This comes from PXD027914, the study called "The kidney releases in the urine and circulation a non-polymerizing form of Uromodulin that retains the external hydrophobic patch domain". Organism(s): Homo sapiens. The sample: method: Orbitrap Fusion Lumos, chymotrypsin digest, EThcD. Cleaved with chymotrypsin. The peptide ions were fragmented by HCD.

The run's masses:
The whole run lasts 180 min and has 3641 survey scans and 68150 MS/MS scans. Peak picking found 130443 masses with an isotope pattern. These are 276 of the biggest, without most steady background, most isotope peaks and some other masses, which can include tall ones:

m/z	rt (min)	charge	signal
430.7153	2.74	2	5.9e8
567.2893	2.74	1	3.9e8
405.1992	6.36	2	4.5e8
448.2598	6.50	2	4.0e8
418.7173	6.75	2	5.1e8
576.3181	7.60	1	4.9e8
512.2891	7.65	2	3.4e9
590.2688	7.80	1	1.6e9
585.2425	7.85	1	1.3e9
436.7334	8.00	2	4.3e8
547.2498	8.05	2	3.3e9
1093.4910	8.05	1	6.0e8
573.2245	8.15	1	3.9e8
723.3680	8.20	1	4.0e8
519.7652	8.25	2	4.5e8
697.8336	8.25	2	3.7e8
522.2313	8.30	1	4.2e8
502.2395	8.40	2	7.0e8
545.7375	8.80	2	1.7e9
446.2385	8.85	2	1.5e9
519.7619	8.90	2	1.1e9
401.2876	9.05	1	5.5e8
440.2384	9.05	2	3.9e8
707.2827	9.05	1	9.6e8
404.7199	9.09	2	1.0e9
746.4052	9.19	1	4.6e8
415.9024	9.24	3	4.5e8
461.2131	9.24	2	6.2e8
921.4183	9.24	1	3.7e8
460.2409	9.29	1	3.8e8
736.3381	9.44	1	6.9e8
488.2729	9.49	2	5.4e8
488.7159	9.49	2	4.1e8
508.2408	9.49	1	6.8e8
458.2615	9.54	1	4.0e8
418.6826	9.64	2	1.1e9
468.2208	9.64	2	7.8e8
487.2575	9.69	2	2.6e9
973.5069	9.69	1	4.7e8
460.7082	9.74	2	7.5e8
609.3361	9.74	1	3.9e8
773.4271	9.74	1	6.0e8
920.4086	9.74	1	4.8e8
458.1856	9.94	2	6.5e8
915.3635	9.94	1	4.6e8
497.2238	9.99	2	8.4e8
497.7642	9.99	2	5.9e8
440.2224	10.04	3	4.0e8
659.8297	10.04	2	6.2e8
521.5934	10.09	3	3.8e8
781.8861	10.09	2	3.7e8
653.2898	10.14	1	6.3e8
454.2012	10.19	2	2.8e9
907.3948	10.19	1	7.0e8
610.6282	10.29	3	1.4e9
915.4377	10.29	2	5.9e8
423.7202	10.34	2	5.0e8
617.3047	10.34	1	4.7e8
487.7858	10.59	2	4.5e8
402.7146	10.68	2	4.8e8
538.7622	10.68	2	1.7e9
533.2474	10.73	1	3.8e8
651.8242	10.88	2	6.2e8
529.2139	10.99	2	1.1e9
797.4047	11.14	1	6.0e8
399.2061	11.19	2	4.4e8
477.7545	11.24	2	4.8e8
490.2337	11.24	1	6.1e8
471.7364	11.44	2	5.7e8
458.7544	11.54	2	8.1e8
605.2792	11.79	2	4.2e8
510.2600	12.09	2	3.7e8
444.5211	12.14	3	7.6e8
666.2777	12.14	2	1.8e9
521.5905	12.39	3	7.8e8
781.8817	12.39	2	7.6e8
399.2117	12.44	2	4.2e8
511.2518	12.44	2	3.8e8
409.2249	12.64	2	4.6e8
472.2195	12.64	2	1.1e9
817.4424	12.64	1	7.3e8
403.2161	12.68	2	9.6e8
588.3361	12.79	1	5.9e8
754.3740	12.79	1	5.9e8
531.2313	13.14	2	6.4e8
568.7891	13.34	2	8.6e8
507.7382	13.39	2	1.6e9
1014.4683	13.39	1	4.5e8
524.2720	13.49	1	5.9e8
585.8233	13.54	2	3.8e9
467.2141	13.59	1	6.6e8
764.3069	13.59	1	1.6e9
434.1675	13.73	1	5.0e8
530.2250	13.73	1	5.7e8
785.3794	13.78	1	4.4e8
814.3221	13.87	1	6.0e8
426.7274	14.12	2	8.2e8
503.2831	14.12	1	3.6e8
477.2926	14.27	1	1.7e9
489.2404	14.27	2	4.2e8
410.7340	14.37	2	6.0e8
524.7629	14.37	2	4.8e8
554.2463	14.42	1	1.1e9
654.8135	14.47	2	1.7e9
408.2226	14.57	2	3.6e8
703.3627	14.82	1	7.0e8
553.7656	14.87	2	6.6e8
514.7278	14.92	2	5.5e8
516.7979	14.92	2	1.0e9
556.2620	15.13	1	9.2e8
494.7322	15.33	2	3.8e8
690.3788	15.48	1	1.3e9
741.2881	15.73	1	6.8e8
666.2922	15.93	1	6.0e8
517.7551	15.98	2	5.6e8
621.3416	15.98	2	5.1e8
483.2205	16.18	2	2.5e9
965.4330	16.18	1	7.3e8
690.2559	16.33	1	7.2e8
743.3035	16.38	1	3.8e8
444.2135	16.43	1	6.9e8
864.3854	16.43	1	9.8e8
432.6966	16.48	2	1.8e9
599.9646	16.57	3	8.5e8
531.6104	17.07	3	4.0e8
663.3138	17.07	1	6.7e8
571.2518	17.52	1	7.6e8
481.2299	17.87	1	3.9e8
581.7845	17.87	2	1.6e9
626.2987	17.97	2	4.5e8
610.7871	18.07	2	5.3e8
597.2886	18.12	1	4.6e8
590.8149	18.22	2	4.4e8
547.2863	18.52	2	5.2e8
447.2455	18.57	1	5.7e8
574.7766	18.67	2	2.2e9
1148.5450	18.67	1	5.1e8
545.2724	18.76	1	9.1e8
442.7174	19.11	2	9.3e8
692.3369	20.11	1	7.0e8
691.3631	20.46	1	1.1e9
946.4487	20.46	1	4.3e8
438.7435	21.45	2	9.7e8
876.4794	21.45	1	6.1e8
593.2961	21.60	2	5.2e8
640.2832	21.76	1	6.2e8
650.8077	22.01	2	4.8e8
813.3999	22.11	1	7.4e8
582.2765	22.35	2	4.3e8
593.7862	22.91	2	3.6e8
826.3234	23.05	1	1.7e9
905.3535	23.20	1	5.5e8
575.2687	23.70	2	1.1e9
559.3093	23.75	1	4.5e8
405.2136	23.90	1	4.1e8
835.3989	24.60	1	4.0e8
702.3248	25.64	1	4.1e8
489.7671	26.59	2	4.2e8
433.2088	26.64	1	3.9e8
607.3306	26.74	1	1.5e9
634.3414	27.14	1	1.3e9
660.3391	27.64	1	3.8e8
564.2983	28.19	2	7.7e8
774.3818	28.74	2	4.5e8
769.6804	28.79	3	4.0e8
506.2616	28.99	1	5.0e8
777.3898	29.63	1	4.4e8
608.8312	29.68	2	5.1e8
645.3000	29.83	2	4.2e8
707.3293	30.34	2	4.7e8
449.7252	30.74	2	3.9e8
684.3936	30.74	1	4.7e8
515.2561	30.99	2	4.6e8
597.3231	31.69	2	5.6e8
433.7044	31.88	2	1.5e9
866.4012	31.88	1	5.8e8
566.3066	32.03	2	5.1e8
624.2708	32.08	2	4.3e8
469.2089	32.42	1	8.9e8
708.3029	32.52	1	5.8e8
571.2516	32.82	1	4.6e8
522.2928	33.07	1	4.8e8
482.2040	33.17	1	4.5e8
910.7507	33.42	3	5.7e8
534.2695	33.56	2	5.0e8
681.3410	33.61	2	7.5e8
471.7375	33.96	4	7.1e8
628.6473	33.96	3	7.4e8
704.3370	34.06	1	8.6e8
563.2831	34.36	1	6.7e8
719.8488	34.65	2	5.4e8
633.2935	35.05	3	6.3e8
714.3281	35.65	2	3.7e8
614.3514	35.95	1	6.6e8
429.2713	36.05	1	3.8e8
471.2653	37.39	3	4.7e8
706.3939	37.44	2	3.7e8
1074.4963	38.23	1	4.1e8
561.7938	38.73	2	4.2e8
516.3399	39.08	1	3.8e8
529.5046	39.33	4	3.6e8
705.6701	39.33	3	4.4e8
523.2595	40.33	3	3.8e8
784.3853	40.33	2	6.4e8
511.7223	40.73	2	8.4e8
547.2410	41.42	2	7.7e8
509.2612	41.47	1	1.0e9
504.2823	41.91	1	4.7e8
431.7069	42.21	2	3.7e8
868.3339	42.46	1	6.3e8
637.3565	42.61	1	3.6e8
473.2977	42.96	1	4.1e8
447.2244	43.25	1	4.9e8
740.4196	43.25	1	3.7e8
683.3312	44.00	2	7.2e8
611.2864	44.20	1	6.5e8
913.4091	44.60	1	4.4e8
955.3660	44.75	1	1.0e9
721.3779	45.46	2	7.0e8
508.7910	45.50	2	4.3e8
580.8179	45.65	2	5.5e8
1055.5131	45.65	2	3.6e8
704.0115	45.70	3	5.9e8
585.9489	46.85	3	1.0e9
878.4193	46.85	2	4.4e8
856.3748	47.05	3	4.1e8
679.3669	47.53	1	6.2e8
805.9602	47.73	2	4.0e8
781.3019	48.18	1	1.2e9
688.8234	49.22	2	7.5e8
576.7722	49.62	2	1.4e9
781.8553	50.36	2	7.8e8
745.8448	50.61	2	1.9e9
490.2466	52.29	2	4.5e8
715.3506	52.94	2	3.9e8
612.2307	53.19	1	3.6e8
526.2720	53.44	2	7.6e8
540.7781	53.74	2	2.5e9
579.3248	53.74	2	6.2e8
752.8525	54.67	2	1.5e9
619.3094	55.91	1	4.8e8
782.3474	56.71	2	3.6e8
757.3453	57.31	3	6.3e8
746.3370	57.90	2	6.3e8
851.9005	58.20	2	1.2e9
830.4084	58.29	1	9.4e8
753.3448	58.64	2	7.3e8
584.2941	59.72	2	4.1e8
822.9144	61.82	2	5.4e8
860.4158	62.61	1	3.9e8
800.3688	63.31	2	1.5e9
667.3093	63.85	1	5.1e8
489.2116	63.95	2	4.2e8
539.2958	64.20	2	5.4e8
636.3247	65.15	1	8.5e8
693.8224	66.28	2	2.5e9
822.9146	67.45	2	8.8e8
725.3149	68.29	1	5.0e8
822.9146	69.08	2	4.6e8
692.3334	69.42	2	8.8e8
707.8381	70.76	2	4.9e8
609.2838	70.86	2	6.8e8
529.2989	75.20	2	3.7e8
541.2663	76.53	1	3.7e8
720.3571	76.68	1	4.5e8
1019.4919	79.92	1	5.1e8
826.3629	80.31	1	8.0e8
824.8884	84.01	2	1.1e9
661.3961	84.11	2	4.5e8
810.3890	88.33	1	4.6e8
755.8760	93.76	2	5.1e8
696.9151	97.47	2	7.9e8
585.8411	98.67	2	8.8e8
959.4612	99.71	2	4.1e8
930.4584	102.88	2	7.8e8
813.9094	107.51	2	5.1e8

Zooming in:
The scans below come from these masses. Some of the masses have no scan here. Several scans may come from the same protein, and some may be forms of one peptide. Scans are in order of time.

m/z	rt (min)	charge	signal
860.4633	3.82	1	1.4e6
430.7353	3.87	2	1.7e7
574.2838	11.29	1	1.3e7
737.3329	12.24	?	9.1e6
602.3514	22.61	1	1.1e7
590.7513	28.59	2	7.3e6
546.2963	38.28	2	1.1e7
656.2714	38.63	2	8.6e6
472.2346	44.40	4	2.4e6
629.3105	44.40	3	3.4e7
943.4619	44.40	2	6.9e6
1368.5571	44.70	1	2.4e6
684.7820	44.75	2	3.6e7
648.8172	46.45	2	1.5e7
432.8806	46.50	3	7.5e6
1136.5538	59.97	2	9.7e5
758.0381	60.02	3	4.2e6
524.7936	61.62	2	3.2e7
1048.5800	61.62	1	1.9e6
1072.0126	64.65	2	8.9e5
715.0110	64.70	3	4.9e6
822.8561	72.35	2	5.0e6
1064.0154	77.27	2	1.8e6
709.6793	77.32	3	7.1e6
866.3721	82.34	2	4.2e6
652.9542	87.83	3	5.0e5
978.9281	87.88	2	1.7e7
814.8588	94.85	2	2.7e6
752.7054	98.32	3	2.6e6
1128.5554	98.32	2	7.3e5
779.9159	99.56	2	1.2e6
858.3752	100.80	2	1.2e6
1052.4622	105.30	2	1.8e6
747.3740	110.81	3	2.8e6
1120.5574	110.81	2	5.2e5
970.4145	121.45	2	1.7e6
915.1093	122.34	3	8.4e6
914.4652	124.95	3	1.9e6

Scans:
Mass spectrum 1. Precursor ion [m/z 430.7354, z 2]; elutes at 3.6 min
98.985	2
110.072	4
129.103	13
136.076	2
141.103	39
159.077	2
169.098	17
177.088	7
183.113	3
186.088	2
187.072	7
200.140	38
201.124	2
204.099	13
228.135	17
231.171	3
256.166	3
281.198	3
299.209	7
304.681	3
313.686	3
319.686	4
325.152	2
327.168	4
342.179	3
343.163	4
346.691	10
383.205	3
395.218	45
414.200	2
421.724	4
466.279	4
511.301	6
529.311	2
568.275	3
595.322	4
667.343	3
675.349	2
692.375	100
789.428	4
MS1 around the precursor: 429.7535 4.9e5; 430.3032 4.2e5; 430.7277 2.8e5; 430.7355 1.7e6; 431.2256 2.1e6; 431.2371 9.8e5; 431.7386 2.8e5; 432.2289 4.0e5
Proposed peptides:
1) APPERKY | 99%
Protein: Actin, cytoplasmic 2 (ACTG1, P63261) (or a close relative)
Fragment matches:
imm(Y) 136.08
a2 141.10
b2 169.10
y5++ 346.69
internal PER 383.21
y6++ 395.22
y3 466.28
internal PERK 511.30
y4 595.32
y5-NH3 675.35
y5 692.38
y6 789.43

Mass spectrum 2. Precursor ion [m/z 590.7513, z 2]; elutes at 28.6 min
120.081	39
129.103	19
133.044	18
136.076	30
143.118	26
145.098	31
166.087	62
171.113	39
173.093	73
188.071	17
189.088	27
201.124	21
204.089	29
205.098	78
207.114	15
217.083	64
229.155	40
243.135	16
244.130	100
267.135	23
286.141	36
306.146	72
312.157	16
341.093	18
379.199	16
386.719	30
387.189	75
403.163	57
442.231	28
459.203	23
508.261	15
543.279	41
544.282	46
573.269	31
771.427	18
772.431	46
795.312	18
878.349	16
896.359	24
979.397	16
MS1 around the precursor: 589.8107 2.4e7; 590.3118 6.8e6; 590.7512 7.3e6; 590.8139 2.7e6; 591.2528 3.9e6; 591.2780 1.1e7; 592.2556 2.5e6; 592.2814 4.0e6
Proposed peptides:
1) ESC(cam)GIHETTF | 55%
Protein: Actin, cytoplasmic 2 (ACTG1, P63261) (or a close relative), if the peptide is right
Fragment matches:
imm(F) 120.08
imm(C(cam)) 133.04
y1 166.09
a2 189.09
b2 217.08
y2 267.14
b7-H2O 795.31
b8-H2O 896.36

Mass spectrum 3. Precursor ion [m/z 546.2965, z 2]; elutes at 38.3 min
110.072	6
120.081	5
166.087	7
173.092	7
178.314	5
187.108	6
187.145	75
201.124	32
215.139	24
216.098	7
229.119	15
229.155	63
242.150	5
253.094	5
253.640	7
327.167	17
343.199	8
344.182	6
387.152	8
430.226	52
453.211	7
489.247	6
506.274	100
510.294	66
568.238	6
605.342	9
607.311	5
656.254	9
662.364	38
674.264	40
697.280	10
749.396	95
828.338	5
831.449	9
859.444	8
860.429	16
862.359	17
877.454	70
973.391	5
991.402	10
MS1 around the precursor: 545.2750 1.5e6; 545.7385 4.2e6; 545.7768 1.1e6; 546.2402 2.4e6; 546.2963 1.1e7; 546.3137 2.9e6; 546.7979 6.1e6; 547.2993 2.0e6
Proposed peptides:
1) TLQSGVPSRF | 99%
Protein: Immunoglobulin kappa variable 1-9 (IGKV1-9, A0A0C4DH69) (or a close relative)
Fragment matches:
imm(F) 120.08
y1 166.09
a2 187.15
b2 215.14
internal QS 216.10
internal LQ 242.15
b3 343.20
b4 430.23
y4-NH3 489.25
y4 506.27
y5 605.34
y6 662.36
y7 749.40
y8-H2O 859.44
y8-NH3 860.43
y8 877.45

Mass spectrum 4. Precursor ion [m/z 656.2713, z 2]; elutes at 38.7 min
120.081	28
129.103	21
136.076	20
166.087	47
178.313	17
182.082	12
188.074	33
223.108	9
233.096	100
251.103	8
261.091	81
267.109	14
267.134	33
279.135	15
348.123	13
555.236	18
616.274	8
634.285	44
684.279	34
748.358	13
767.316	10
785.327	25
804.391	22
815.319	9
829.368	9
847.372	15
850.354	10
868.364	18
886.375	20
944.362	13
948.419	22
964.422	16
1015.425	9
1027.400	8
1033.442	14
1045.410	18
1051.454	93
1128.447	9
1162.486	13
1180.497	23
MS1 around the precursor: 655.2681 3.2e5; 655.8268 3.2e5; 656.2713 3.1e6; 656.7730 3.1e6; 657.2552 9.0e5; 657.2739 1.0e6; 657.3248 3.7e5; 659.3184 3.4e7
Proposed peptides:
1) MESC(cam)GIHETTF | 99%
Protein: Actin, cytoplasmic 2 (ACTG1, P63261) (or a close relative)
Fragment matches:
imm(F) 120.08
y1 166.09
a2 233.10
b2 261.09
internal HE 267.11
y2 267.13
b3 348.12
y5-H2O 616.27
y5 634.29
y7 804.39
b7 815.32
b8 944.36
y8 964.42
b9-H2O 1027.40
y9-H2O 1033.44
b9 1045.41
y9 1051.45
b10-H2O 1128.45
y10-H2O 1162.49
y10 1180.50

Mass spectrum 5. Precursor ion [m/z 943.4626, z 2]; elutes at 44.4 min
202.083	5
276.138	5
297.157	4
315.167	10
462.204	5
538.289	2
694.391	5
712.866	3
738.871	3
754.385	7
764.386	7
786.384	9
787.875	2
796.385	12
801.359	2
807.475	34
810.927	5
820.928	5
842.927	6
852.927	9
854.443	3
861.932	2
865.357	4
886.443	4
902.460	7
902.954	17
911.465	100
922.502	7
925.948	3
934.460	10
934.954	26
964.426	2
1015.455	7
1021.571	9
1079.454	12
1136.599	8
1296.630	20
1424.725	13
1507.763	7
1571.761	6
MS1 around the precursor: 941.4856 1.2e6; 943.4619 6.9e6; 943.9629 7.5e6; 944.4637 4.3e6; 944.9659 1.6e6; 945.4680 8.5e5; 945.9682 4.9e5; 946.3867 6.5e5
Proposed peptides:
1) NSIM(ox)KC(cam)DVDIRKDLY | 99%
Protein: Actin, cytoplasmic 2 (ACTG1, P63261) (or a close relative)
Fragment matches:
b2 202.08
internal M(ox)K 276.14
b3-H2O 297.16
b3 315.17
b4 462.20
y4 538.29
y5 694.39
y11++ 712.87
b12++ 738.87
y12-CH4SO++ 754.39
y12++ 786.38
b13-NH3++ 787.88
b13++ 796.39
b7-CH4SO 801.36
y6 807.48
y13-CH4SO++ 810.93
y13++ 842.93
b14++ 852.93
y14-CH4SO++ 854.44
b7 865.36
y14++ 886.44
precursor-CH4SO++ 911.47
y7 922.50
precursor-H2O++ 934.46
precursor-NH3++ 934.95
b8 964.43
b9-CH4SO 1015.46
y8 1021.57
b9 1079.45
y9 1136.60
y10 1296.63
y11 1424.73
y12-CH4SO 1507.76
y12 1571.76

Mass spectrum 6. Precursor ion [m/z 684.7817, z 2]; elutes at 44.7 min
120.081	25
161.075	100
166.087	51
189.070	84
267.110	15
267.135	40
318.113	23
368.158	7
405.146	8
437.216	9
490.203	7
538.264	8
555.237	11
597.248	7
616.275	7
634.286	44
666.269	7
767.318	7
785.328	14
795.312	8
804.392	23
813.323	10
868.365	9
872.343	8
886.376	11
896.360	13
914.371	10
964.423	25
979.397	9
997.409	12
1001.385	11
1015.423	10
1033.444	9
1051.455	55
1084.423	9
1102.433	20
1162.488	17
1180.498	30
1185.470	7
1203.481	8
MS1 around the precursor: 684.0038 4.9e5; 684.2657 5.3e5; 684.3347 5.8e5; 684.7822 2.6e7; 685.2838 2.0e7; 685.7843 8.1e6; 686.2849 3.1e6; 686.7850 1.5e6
Compared with scan 4, this peptide measures about 57.02 Da heavier. Recurring here: that scan's y1, y2, y5, y7, y8, y9 and y10. Moved by the same mass: that scan's b2 to 318.11 (b3 here), b3 to 405.15 (b4 here), b7 to 872.34 (b8 here), b8 to 1001.39 (b9 here), b9 to 1102.43 (b10 here).
Proposed peptides:
1) GMESC(cam)GIHETTF | 99%
Protein: Actin, cytoplasmic 2 (ACTG1, P63261) (or a close relative)
Fragment matches:
imm(F) 120.08
a2 161.08
y1 166.09
b2 189.07
internal HE 267.11
y2 267.14
b3 318.11
internal HET 368.16
b4 405.15
internal GIHE 437.22
y5-H2O 616.28
y5 634.29
y7 804.39
b8 872.34
y8 964.42
b9 1001.39
y9-H2O 1033.44
y9 1051.46
b10-H2O 1084.42
b10 1102.43
y10-H2O 1162.49
y10 1180.50
b11-H2O 1185.47
b11 1203.48

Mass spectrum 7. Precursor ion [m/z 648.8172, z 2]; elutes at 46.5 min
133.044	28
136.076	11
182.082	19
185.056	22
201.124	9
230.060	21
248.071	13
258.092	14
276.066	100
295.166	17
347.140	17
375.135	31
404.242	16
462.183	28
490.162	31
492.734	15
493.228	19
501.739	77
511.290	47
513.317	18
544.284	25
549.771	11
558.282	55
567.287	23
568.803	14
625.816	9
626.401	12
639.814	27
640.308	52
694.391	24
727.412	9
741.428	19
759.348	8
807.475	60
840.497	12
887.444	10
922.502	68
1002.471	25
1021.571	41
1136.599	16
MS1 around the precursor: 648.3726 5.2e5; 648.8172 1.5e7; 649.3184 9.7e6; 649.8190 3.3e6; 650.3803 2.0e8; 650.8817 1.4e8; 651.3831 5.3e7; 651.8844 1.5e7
Relative to scan 5, the neutral mass is about 589.29 Da lighter. Recurring here: that scan's y5, y6, y7, y8 and y9. Shifted by that mass, divided by the ion's charge: that scan's b7 to 276.07 (b2 here), b8 to 375.14 (b3 here), b9 to 490.16 (b4 here), b13++ to 501.74 (b8++ here), b14++ to 558.28 (b9++ here).
Proposed peptides:
1) C(cam)DVDIRKDLY | 99%
Protein: Actin, cytoplasmic 2 (ACTG1, P63261) (or a close relative)
Fragment matches:
a1 133.04
imm(Y) 136.08
y1 182.08
a2 248.07
b2 276.07
y2 295.17
a3 347.14
b3 375.14
y6++ 404.24
b4 490.16
b8-H2O++ 492.73
b8-NH3++ 493.23
b8++ 501.74
y8++ 511.29
internal DIRK 513.32
b9-NH3++ 549.77
b9++ 558.28
y9++ 568.80
precursor-H2O++ 639.81
precursor-NH3++ 640.31
y5 694.39
b6 759.35
y6 807.48
b7 887.44
y7 922.50
b8 1002.47
y8 1021.57
y9 1136.60

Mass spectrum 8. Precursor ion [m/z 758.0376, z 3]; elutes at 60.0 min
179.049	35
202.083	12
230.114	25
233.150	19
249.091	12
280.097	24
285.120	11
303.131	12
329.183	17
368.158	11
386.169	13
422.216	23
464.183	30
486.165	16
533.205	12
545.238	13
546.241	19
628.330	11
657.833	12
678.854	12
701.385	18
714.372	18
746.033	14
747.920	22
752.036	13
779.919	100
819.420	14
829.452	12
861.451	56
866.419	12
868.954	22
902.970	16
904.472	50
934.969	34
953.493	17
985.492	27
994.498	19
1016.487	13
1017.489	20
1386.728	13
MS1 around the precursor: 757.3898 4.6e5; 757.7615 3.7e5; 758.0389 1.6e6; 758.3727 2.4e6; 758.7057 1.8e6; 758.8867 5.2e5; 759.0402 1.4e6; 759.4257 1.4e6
Proposed peptides:
1) SGGTTM(ox)YPGIADRM(ox)QKEITAL | 90%
Protein: Actin, cytoplasmic 2 (ACTG1, P63261) (or a close relative)
Fragment matches:
b3 202.08
b4-H2O 285.12
b4 303.13
b5-H2O 386.17
b6-H2O 533.21
y14-CH4SO++ 747.92
precursor-H2O+++ 752.04
y14++ 779.92
y15-CH4SO++ 829.45
y15++ 861.45
y16-CH4SO++ 902.97
y16++ 934.97
y17-CH4SO++ 953.49
y17++ 985.49

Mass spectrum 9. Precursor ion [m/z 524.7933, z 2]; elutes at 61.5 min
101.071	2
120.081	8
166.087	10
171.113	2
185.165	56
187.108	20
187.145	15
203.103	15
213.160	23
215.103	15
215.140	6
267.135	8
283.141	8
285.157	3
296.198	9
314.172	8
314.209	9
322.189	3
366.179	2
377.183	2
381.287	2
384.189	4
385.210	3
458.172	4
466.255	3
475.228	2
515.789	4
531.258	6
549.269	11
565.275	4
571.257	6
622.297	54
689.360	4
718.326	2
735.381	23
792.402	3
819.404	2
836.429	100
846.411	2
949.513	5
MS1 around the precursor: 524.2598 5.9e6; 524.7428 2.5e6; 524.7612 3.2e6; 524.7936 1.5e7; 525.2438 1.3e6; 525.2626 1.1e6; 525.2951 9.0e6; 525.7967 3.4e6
Proposed peptides:
1) VITIGNERF | 99%
Protein: Actin, cytoplasmic 2 (ACTG1, P63261) (or a close relative)
Fragment matches:
imm(F) 120.08
y1 166.09
internal IG 171.11
a2 185.17
internal IT-CO 187.15
b2 213.16
internal IT 215.14
y4++ 283.14
internal IGN 285.16
b3-H2O 296.20
b3 314.21
y2 322.19
y8-H2O++ 466.26
precursor-H2O++ 515.79
y4 565.28
y5 622.30
y6 735.38
y7-NH3 819.40
y7 836.43
y8 949.51

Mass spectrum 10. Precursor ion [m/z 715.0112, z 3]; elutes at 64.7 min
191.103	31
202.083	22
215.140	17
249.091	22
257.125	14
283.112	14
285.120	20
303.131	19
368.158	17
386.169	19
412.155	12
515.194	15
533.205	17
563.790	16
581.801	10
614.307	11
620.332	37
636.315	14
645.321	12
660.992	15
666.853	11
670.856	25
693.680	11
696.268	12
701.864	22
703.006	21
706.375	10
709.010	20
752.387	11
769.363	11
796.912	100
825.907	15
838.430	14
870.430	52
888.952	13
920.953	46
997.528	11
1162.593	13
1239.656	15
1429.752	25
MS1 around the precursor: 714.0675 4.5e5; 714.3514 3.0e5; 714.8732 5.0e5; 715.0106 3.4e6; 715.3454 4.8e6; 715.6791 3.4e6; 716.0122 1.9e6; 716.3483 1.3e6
Against scan 8, this peptide measures about 129.08 Da lighter. Shared peaks include that scan's b3 and b4. Shifted by that mass, divided by the ion's charge: scan 8's y15++ to 796.91 (y14++ here), y16++ to 870.43 (y15++ here), y17++ to 920.95 (y16++ here).
Proposed peptides:
1) SGGTTM(ox)YPGIADRMQKEITA | 90%
Protein: Actin, cytoplasmic 2 (ACTG1, P63261) (or a close relative)
Fragment matches:
y2 191.10
b3 202.08
internal IT 215.14
internal TM(ox) 249.09
b4-H2O 285.12
b4 303.13
b5-H2O 386.17
internal TM(ox)Y 412.16
b6-H2O 533.21
y10++ 581.80
y12++ 666.85
precursor-CH4SO+++ 693.68
b7-H2O 696.27
y13-H2O++ 706.38
precursor-H2O+++ 709.01
y14++ 796.91
y15-CH4SO++ 838.43
y15++ 870.43
y16-CH4SO++ 888.95
y16++ 920.95
y10 1162.59
y13 1429.75

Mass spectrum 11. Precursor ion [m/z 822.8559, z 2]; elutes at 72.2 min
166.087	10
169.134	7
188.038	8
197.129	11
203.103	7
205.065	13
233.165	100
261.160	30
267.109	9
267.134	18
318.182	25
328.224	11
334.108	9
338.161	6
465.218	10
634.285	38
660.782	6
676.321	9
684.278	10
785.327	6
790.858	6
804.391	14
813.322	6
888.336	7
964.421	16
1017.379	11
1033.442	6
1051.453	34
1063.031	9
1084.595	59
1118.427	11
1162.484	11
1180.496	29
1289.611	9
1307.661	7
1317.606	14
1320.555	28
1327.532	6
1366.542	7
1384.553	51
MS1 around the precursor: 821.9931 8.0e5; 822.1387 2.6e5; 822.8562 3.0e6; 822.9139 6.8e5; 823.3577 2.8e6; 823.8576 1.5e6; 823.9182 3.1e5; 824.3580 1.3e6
Compared with scan 6, this peptide measures about 276.15 Da heavier. Shared peaks include that scan's y1, y2, y5, y7, y8, y9 and y10. Shifted by that mass: scan 6's b2 to 465.22 (b4 here).
Proposed peptides:
1) FLGM(ox)ESC(cam)GIHETTF | 99%
Protein: Actin, cytoplasmic 2 (ACTG1, P63261) (or a close relative)
Fragment matches:
y1 166.09
internal TT 203.10
internal GM(ox) 205.07
a2 233.17
b2 261.16
internal HE 267.11
y2 267.13
b3 318.18
internal GM(ox)E 334.11
b4 465.22
y5 634.29
precursor-CH4SO++ 790.86
y7 804.39
y8 964.42
y9-H2O 1033.44
y9 1051.45
y10-H2O 1162.48
y10 1180.50
y12-CH4SO 1320.56
y11 1327.53
y12-H2O 1366.54
y12 1384.55

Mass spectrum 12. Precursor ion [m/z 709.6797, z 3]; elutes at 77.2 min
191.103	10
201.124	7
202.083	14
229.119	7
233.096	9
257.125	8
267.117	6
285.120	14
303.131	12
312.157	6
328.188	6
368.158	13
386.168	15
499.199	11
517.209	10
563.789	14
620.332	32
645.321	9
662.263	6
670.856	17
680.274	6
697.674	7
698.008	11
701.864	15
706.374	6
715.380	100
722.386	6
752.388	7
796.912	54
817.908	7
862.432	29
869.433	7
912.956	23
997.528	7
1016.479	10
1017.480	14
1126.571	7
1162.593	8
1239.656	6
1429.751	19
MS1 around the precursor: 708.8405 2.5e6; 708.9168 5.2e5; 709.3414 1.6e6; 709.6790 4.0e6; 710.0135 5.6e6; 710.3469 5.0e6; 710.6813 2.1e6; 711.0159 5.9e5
Compared with scan 10, this peptide measures about 15.99 Da lighter. The peaks in common include scan 10's b3, b4, y2, y10, y13 and y14++. Moved by the same mass, divided by the ion's charge: scan 10's y15++ to 862.43, y16++ to 912.96.
Proposed peptides:
1) SGGTTMYPGIADRMQKEITA | 90%
Protein: Actin, cytoplasmic 2 (ACTG1, P63261) (or a close relative)
Fragment matches:
y2 191.10
b3 202.08
internal TM 233.10
b4-H2O 285.12
b4 303.13
b5-H2O 386.17
b6-H2O 517.21
b7-H2O 680.27
y13-H2O++ 706.37
y13++ 715.38
y14++ 796.91
y15++ 862.43
y16++ 912.96
y10 1162.59
y13 1429.75

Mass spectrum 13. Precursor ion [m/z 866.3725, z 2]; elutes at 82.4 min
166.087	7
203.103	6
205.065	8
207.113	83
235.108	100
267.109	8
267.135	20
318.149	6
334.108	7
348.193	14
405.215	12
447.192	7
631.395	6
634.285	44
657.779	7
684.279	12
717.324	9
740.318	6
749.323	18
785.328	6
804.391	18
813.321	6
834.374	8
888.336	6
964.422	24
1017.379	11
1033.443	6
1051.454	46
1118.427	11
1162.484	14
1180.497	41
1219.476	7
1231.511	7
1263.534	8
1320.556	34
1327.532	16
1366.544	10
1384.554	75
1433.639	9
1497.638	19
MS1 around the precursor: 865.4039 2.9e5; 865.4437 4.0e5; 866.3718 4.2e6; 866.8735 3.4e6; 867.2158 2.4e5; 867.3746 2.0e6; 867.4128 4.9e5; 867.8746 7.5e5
Compared with scan 11, this peptide measures about 87.03 Da heavier. The peaks in common include scan 11's y2, y5, y7, y8, y9, y10, y11 and y12. Shifted by that mass: scan 11's b2 to 348.19 (b3 here), b3 to 405.22 (b4 here).
Proposed peptides:
1) SFLGM(ox)ESC(cam)GIHETTF | 99%
Protein: Actin, cytoplasmic 2 (ACTG1, P63261) (or a close relative)
Fragment matches:
y1 166.09
internal TT 203.10
internal GM(ox) 205.07
a2 207.11
b2 235.11
internal HE 267.11
y2 267.14
internal LGM(ox) 318.15
internal GM(ox)E 334.11
b3 348.19
b4 405.22
internal LGM(ox)E 447.19
y5 634.29
y13-CH4SO++ 717.32
y13-H2O++ 740.32
y13++ 749.32
y7 804.39
precursor-CH4SO++ 834.37
y8 964.42
y9-H2O 1033.44
y9 1051.45
y10-H2O 1162.48
y10 1180.50
y11-CH4SO 1263.53
y12-CH4SO 1320.56
y11 1327.53
y12-H2O 1366.54
y12 1384.55
y13-CH4SO 1433.64
y13 1497.64

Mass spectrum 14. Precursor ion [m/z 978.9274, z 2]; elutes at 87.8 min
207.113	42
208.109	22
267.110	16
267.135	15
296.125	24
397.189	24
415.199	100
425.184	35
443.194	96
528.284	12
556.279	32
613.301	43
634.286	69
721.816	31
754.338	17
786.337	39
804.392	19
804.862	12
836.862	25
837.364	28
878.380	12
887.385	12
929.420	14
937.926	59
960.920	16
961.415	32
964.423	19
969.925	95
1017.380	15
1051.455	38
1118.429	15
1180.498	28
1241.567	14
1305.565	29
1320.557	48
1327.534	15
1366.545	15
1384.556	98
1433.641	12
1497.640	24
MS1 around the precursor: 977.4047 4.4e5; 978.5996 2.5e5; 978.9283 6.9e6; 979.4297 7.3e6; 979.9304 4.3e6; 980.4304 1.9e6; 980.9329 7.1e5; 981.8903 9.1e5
Against scan 13, the neutral mass is about 225.11 Da heavier. Recurring here: scan 13's y5, y7, y8, y9, y10, y11, y12 and y13.
Proposed peptides:
1) QPSFLGM(ox)ESC(cam)GIHETTF | 99%
Protein: Actin, cytoplasmic 2 (ACTG1, P63261) (or a close relative)
Fragment matches:
b2-H2O 208.11
internal HE 267.11
y2 267.14
b3-NH3 296.13
b4-NH3 443.19
b5-NH3 556.28
b6-NH3 613.30
y5 634.29
b13-H2O++ 721.82
b14-H2O++ 786.34
y7 804.39
b15-H2O++ 836.86
b15-H2O++ M+1 837.36
b16-H2O++ 887.39
y8 964.42
precursor-H2O++ 969.93
y9 1051.46
y10 1180.50
b12-H2O 1305.57
y12-CH4SO 1320.56
y11 1327.53
y12-H2O 1366.55
y12 1384.56
y13-CH4SO 1433.64
y13 1497.64

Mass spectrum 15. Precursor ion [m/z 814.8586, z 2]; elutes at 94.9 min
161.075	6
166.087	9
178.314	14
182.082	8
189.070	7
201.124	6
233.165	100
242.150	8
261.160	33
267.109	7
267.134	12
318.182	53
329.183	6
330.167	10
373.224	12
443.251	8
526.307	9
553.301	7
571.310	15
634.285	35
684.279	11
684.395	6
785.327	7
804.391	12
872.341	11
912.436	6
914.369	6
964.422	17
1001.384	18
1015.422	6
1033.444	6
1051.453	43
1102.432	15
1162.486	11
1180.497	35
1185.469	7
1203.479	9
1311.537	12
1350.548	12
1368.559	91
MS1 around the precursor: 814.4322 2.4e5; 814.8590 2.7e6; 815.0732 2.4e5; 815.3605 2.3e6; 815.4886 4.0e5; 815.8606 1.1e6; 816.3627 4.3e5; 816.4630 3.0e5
Relative to scan 11, this peptide measures about 15.99 Da lighter. Recurring here: scan 11's b3, y1, y2, y5, y7, y8, y9 and y10. Moved by the same mass: that scan's y11 to 1311.54, y12 to 1368.56.
Proposed peptides:
1) FLGMESC(cam)GIHETTF | 99%
Protein: Actin, cytoplasmic 2 (ACTG1, P63261) (or a close relative)
Fragment matches:
internal GM-CO 161.08
y1 166.09
internal GM 189.07
a2 233.17
b2 261.16
internal HE 267.11
y2 267.13
b3 318.18
y5 634.29
y7 804.39
y8 964.42
y9-H2O 1033.44
y9 1051.45
y10-H2O 1162.49
y10 1180.50
y11 1311.54
y12-H2O 1350.55
y12 1368.56

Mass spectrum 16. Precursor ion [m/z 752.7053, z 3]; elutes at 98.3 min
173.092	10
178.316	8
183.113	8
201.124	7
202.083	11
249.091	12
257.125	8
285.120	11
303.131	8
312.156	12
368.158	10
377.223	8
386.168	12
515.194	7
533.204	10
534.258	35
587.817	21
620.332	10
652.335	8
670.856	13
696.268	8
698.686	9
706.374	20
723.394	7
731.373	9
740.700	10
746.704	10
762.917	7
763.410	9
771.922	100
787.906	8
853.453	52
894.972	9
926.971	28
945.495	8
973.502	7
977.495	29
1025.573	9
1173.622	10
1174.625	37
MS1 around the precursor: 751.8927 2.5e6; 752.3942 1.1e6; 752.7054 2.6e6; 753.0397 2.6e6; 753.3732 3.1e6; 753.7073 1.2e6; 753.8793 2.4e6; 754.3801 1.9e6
Against scan 8, this peptide measures about 16.00 Da lighter. The peaks in common include that scan's b3 and b4. Shifted by that mass, divided by the ion's charge: scan 8's y14++ to 771.92, y15++ to 853.45, y16++ to 926.97, y17++ to 977.50.
Proposed peptides:
1) SGGTTM(ox)YPGIADRMQKEITAL | 90%
Protein: Actin, cytoplasmic 2 (ACTG1, P63261) (or a close relative)
Fragment matches:
internal TA 173.09
b3 202.08
internal TM(ox) 249.09
b4-H2O 285.12
b4 303.13
b5-H2O 386.17
b6-H2O 533.20
b7-H2O 696.27
y13++ 723.39
precursor-CH4SO+++ 731.37
precursor-H2O+++ 746.70
y14-H2O++ 762.92
y14-NH3++ 763.41
y14++ 771.92
y15++ 853.45
y16-CH4SO++ 894.97
y16++ 926.97
y17-CH4SO++ 945.50
y17++ 977.50

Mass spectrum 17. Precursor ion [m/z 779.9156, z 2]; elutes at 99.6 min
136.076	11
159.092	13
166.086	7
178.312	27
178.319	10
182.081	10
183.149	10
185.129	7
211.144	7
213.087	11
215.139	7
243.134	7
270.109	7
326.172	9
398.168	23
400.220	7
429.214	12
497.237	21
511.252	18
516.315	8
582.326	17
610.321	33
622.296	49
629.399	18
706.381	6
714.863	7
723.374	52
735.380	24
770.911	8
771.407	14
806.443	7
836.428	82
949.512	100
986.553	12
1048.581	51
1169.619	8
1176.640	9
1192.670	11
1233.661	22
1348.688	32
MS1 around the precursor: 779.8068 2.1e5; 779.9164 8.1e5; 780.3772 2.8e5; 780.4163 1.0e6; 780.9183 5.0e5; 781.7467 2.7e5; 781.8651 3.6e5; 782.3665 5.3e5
Compared with scan 9, this peptide measures about 510.24 Da heavier. Shared peaks include that scan's y1, y5, y6, y7 and y8.
Proposed peptides:
1) LPDGQVITIGNERF | 99%
Protein: Actin, cytoplasmic 2 (ACTG1, P63261) (or a close relative)
Fragment matches:
y1 166.09
a2 183.15
b2 211.14
internal PD 213.09
internal IT 215.14
internal PDG 270.11
b3 326.17
internal PDGQ 398.17
internal PDGQV 497.24
b5 511.25
a6 582.33
b6 610.32
y5 622.30
b7-NH3 706.38
y13-NH3++ 714.86
y13++ 723.37
y6 735.38
precursor-H2O++ 770.91
precursor-NH3++ 771.41
b8-H2O 806.44
y7 836.43
y8 949.51
y9 1048.58
y10 1176.64
y11 1233.66
y12 1348.69

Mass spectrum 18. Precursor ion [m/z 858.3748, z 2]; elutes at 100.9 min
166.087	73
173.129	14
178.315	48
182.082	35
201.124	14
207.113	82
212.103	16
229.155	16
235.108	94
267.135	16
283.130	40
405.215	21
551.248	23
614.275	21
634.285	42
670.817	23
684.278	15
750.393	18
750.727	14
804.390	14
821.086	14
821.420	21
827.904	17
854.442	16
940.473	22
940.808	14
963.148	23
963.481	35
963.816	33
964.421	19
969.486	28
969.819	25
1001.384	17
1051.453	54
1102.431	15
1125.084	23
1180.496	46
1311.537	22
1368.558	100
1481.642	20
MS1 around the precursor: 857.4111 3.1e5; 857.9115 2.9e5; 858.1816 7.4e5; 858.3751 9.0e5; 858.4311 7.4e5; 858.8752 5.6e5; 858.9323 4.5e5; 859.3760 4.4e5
Relative to scan 13, the neutral mass is about 16.00 Da lighter. Shared peaks include scan 13's b4, y1, y2, y5, y7, y8, y9 and y10. Shifted by that mass: that scan's y11 to 1311.54, y12 to 1368.56, y13 to 1481.64.
Proposed peptides:
1) SFLGMESC(cam)GIHETTF | 99%
Protein: Actin, cytoplasmic 2 (ACTG1, P63261) (or a close relative)
Fragment matches:
y1 166.09
a2 207.11
b2 235.11
y2 267.14
b4 405.22
y5 634.29
y7 804.39
y8 964.42
y9 1051.45
y10 1180.50
y11 1311.54
y12 1368.56
y13 1481.64

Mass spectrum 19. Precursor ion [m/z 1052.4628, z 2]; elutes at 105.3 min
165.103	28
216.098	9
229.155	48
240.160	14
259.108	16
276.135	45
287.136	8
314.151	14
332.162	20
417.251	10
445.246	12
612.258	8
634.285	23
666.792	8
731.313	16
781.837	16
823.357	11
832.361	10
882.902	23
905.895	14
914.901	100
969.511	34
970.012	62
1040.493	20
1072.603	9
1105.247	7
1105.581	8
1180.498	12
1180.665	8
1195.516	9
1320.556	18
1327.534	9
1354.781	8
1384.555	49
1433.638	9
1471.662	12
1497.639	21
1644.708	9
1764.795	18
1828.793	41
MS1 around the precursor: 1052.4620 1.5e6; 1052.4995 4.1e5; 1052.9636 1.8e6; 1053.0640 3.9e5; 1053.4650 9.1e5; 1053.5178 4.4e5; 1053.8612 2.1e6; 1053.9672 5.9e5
Relative to scan 14, this peptide measures about 147.07 Da heavier. The peaks in common include scan 14's y5, y10, y11, y12 and y13.
Proposed peptides:
1) FQPSFLGM(ox)ESC(cam)GIHETTF | 90%
Protein: Actin, cytoplasmic 2 (ACTG1, P63261) (or a close relative)
Fragment matches:
b2-NH3 259.11
b2 276.14
internal PSF-H2O 314.15
internal PSF 332.16
internal PSFL 445.25
y5 634.29
y16-CH4SO++ 882.90
y16-H2O++ 905.90
y16++ 914.90
y10 1180.50
y12-CH4SO 1320.56
y11 1327.53
y12 1384.56
y13-CH4SO 1433.64
y13 1497.64
y14 1644.71
y16-CH4SO 1764.80
y16 1828.79

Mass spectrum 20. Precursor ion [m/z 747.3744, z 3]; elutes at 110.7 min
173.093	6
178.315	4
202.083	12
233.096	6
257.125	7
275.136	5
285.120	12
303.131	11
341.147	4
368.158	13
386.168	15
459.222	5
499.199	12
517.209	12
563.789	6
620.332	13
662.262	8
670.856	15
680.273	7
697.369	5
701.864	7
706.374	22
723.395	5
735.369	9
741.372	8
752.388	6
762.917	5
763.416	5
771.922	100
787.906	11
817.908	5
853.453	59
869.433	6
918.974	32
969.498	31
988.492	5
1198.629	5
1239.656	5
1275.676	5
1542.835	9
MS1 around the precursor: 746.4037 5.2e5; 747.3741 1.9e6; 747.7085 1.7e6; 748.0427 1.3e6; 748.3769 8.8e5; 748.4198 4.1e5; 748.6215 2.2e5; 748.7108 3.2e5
Relative to scan 16, the neutral mass is about 15.99 Da lighter. The peaks in common include scan 16's b3, b4, y13++, y14++ and y15++. Shifted by that mass, divided by the ion's charge: that scan's y16++ to 918.97, y17++ to 969.50.
Proposed peptides:
1) SGGTTMYPGIADRMQKEITAL | 90%
Protein: Actin, cytoplasmic 2 (ACTG1, P63261) (or a close relative)
Fragment matches:
internal TA 173.09
b3 202.08
internal TM 233.10
a4 275.14
b4-H2O 285.12
b4 303.13
b5-H2O 386.17
b6-H2O 517.21
b7-H2O 680.27
y13++ 723.40
precursor-H2O+++ 741.37
y14-H2O++ 762.92
y14-NH3++ 763.42
y14++ 771.92
y15++ 853.45
y16++ 918.97
y17++ 969.50
y11 1275.68
y14 1542.84

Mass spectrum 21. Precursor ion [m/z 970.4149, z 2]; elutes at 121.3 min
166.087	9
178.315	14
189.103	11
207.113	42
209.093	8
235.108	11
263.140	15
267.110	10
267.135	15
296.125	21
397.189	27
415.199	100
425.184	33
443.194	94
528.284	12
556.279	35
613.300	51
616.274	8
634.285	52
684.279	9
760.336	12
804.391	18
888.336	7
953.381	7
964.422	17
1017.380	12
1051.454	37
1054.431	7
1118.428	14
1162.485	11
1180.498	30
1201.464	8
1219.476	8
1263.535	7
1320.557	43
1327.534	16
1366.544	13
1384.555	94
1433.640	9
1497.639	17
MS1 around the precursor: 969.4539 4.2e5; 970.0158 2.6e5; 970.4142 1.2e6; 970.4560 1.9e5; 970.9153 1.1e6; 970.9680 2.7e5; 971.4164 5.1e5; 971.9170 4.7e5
Against scan 14, the neutral mass is about 17.03 Da lighter. The peaks in common include that scan's y5, y7, y8, y9, y10, y11, y12 and y13.
Proposed peptides:
1) (pyro)-QPSFLGM(ox)ESC(cam)GIHETTF | 99%
Protein: Actin, cytoplasmic 2 (ACTG1, P63261) (or a close relative)
Fragment matches:
y1 166.09
internal SF-CO 207.11
b2 209.09
internal SF 235.11
internal HE 267.11
y2 267.14
b3 296.13
a4 415.20
b4-H2O 425.18
b4 443.19
a5 528.28
b5 556.28
b6 613.30
y5-H2O 616.27
y5 634.29
b7 760.34
y7 804.39
y8 964.42
y9 1051.45
b10-H2O 1118.43
y10-H2O 1162.49
y10 1180.50
y11-CH4SO 1263.54
y12-CH4SO 1320.56
y11 1327.53
y12-H2O 1366.54
y12 1384.56
y13-CH4SO 1433.64
y13 1497.64

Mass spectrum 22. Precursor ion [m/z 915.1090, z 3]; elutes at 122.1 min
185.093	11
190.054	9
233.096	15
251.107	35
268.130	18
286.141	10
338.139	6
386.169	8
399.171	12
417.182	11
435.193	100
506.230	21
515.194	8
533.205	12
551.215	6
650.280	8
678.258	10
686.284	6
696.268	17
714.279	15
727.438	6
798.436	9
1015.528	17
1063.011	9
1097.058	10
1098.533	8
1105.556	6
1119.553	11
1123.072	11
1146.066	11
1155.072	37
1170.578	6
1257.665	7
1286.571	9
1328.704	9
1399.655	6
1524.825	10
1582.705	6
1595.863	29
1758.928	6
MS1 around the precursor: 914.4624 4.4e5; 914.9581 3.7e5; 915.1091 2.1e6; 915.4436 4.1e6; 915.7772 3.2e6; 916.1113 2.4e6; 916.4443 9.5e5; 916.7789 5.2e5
Compared with scan 8, this peptide measures about 471.21 Da heavier. Shifted by that mass, divided by the ion's charge: that scan's y14++ to 1015.53 (y19++ here), y15++ to 1097.06 (y20++ here), y16++ to 1170.58 (y21++ here).
Proposed peptides:
1) SGGTTM(ox)YPGIADRMQKEITALAPSTM | 90%
Protein: Actin, cytoplasmic 2 (ACTG1, P63261) (or a close relative)
Fragment matches:
internal PS 185.09
y2-H2O 233.10
y2 251.11
internal PST-H2O 268.13
internal PST 286.14
y3 338.14
b5-H2O 386.17
y4-H2O 417.18
y4 435.19
y5 506.23
b6-H2O 533.21
b6 551.22
b7-CH4SO 650.28
a7 686.28
b7-H2O 696.27
b7 714.28
y19++ 1015.53
b20++ 1063.01
y20++ 1097.06
b21++ 1119.55
b22-H2O++ 1146.07
b22++ 1155.07
y21++ 1170.58
b15 1582.71

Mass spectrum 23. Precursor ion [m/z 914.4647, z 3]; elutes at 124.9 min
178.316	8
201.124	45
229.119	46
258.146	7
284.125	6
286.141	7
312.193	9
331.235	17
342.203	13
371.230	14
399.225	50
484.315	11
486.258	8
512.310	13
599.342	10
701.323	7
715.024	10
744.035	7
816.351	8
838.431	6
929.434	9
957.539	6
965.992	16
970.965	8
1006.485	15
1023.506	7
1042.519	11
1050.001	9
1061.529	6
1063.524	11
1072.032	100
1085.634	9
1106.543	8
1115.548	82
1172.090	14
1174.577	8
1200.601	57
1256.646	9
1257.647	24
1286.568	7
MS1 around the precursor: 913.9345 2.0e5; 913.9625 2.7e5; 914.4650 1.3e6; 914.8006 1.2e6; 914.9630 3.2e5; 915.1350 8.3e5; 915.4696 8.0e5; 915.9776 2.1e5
Proposed peptides:
1) DIIGLSPDSQEDESGIKQAAENIKAL | 90%
Protein: Acyl-protein thioesterase 1 (LYPLA1, O75608)
Fragment matches:
a2 201.12
b2 229.12
internal GLS 258.15
y3 331.24
b3 342.20
a4 371.23
b4 399.23
a5 484.32
b5 512.31
b6 599.34
y24+++ 838.43
y9 957.54
y18++ 965.99
y19++ 1023.51
y20-NH3++ 1063.52
y20++ 1072.03
y10 1085.63
y21-H2O++ 1106.54
y21++ 1115.55
y22++ 1172.09
y23++ 1200.60

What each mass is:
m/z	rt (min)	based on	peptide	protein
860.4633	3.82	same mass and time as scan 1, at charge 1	APPERKY	ACTG1 (or a close relative)
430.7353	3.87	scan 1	APPERKY	ACTG1 (or a close relative)
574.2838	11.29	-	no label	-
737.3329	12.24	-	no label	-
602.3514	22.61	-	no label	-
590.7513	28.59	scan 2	ESC(cam)GIHETTF (uncertain)	ACTG1 (or a close relative), if the peptide is right
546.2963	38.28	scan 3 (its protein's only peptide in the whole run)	TLQSGVPSRF	IGKV1-9 (or a close relative) (rests on one peptide)
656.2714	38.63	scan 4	MESC(cam)GIHETTF	ACTG1 (or a close relative)
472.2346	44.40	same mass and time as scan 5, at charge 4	NSIM(ox)KC(cam)DVDIRKDLY	ACTG1 (or a close relative)
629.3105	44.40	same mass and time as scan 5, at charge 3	NSIM(ox)KC(cam)DVDIRKDLY	ACTG1 (or a close relative)
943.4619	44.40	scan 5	NSIM(ox)KC(cam)DVDIRKDLY	ACTG1 (or a close relative)
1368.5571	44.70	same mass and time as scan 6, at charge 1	GMESC(cam)GIHETTF	ACTG1 (or a close relative)
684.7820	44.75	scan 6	GMESC(cam)GIHETTF	ACTG1 (or a close relative)
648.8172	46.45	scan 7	C(cam)DVDIRKDLY	ACTG1 (or a close relative)
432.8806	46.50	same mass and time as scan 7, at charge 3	C(cam)DVDIRKDLY	ACTG1 (or a close relative)
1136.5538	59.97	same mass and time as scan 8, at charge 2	SGGTTM(ox)YPGIADRM(ox)QKEITAL	ACTG1 (or a close relative)
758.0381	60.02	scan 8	SGGTTM(ox)YPGIADRM(ox)QKEITAL	ACTG1 (or a close relative)
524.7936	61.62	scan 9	VITIGNERF	ACTG1 (or a close relative)
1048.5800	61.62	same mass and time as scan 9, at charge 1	VITIGNERF	ACTG1 (or a close relative)
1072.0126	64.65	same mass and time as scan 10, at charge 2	SGGTTM(ox)YPGIADRMQKEITA	ACTG1 (or a close relative)
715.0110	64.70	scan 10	SGGTTM(ox)YPGIADRMQKEITA	ACTG1 (or a close relative)
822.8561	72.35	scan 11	FLGM(ox)ESC(cam)GIHETTF	ACTG1 (or a close relative)
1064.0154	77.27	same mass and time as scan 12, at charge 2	SGGTTMYPGIADRMQKEITA	ACTG1 (or a close relative)
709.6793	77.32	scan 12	SGGTTMYPGIADRMQKEITA	ACTG1 (or a close relative)
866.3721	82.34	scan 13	SFLGM(ox)ESC(cam)GIHETTF	ACTG1 (or a close relative)
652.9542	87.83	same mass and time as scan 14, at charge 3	QPSFLGM(ox)ESC(cam)GIHETTF	ACTG1 (or a close relative)
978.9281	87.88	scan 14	QPSFLGM(ox)ESC(cam)GIHETTF	ACTG1 (or a close relative)
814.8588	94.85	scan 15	FLGMESC(cam)GIHETTF	ACTG1 (or a close relative)
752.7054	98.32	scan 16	SGGTTM(ox)YPGIADRMQKEITAL	ACTG1 (or a close relative)
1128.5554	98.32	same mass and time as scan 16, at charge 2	SGGTTM(ox)YPGIADRMQKEITAL	ACTG1 (or a close relative)
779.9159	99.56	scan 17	LPDGQVITIGNERF	ACTG1 (or a close relative)
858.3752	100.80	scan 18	SFLGMESC(cam)GIHETTF	ACTG1 (or a close relative)
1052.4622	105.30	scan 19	FQPSFLGM(ox)ESC(cam)GIHETTF	ACTG1 (or a close relative)
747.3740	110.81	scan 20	SGGTTMYPGIADRMQKEITAL	ACTG1 (or a close relative)
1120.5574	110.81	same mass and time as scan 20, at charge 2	SGGTTMYPGIADRMQKEITAL	ACTG1 (or a close relative)
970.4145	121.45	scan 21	(pyro)-QPSFLGM(ox)ESC(cam)GIHETTF	ACTG1 (or a close relative)
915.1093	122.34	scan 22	SGGTTM(ox)YPGIADRMQKEITALAPSTM	ACTG1 (or a close relative)
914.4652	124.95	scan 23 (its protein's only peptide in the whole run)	DIIGLSPDSQEDESGIKQAAENIKAL	LYPLA1 (rests on one peptide)

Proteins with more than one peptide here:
- Scans 1, 4, 5, 6, 7, 8, 9, 10, 11, 12, 13, 14, 15, 16, 17, 18, 19, 20, 21 and 22: 14 peptides of Actin, cytoplasmic 2 (ACTG1, P63261). These scans cover residues 242-255, 262-294, 300-325 and 331-337 of its 375 residues. Each could also come from a close relative. Scan 2 may belong here too.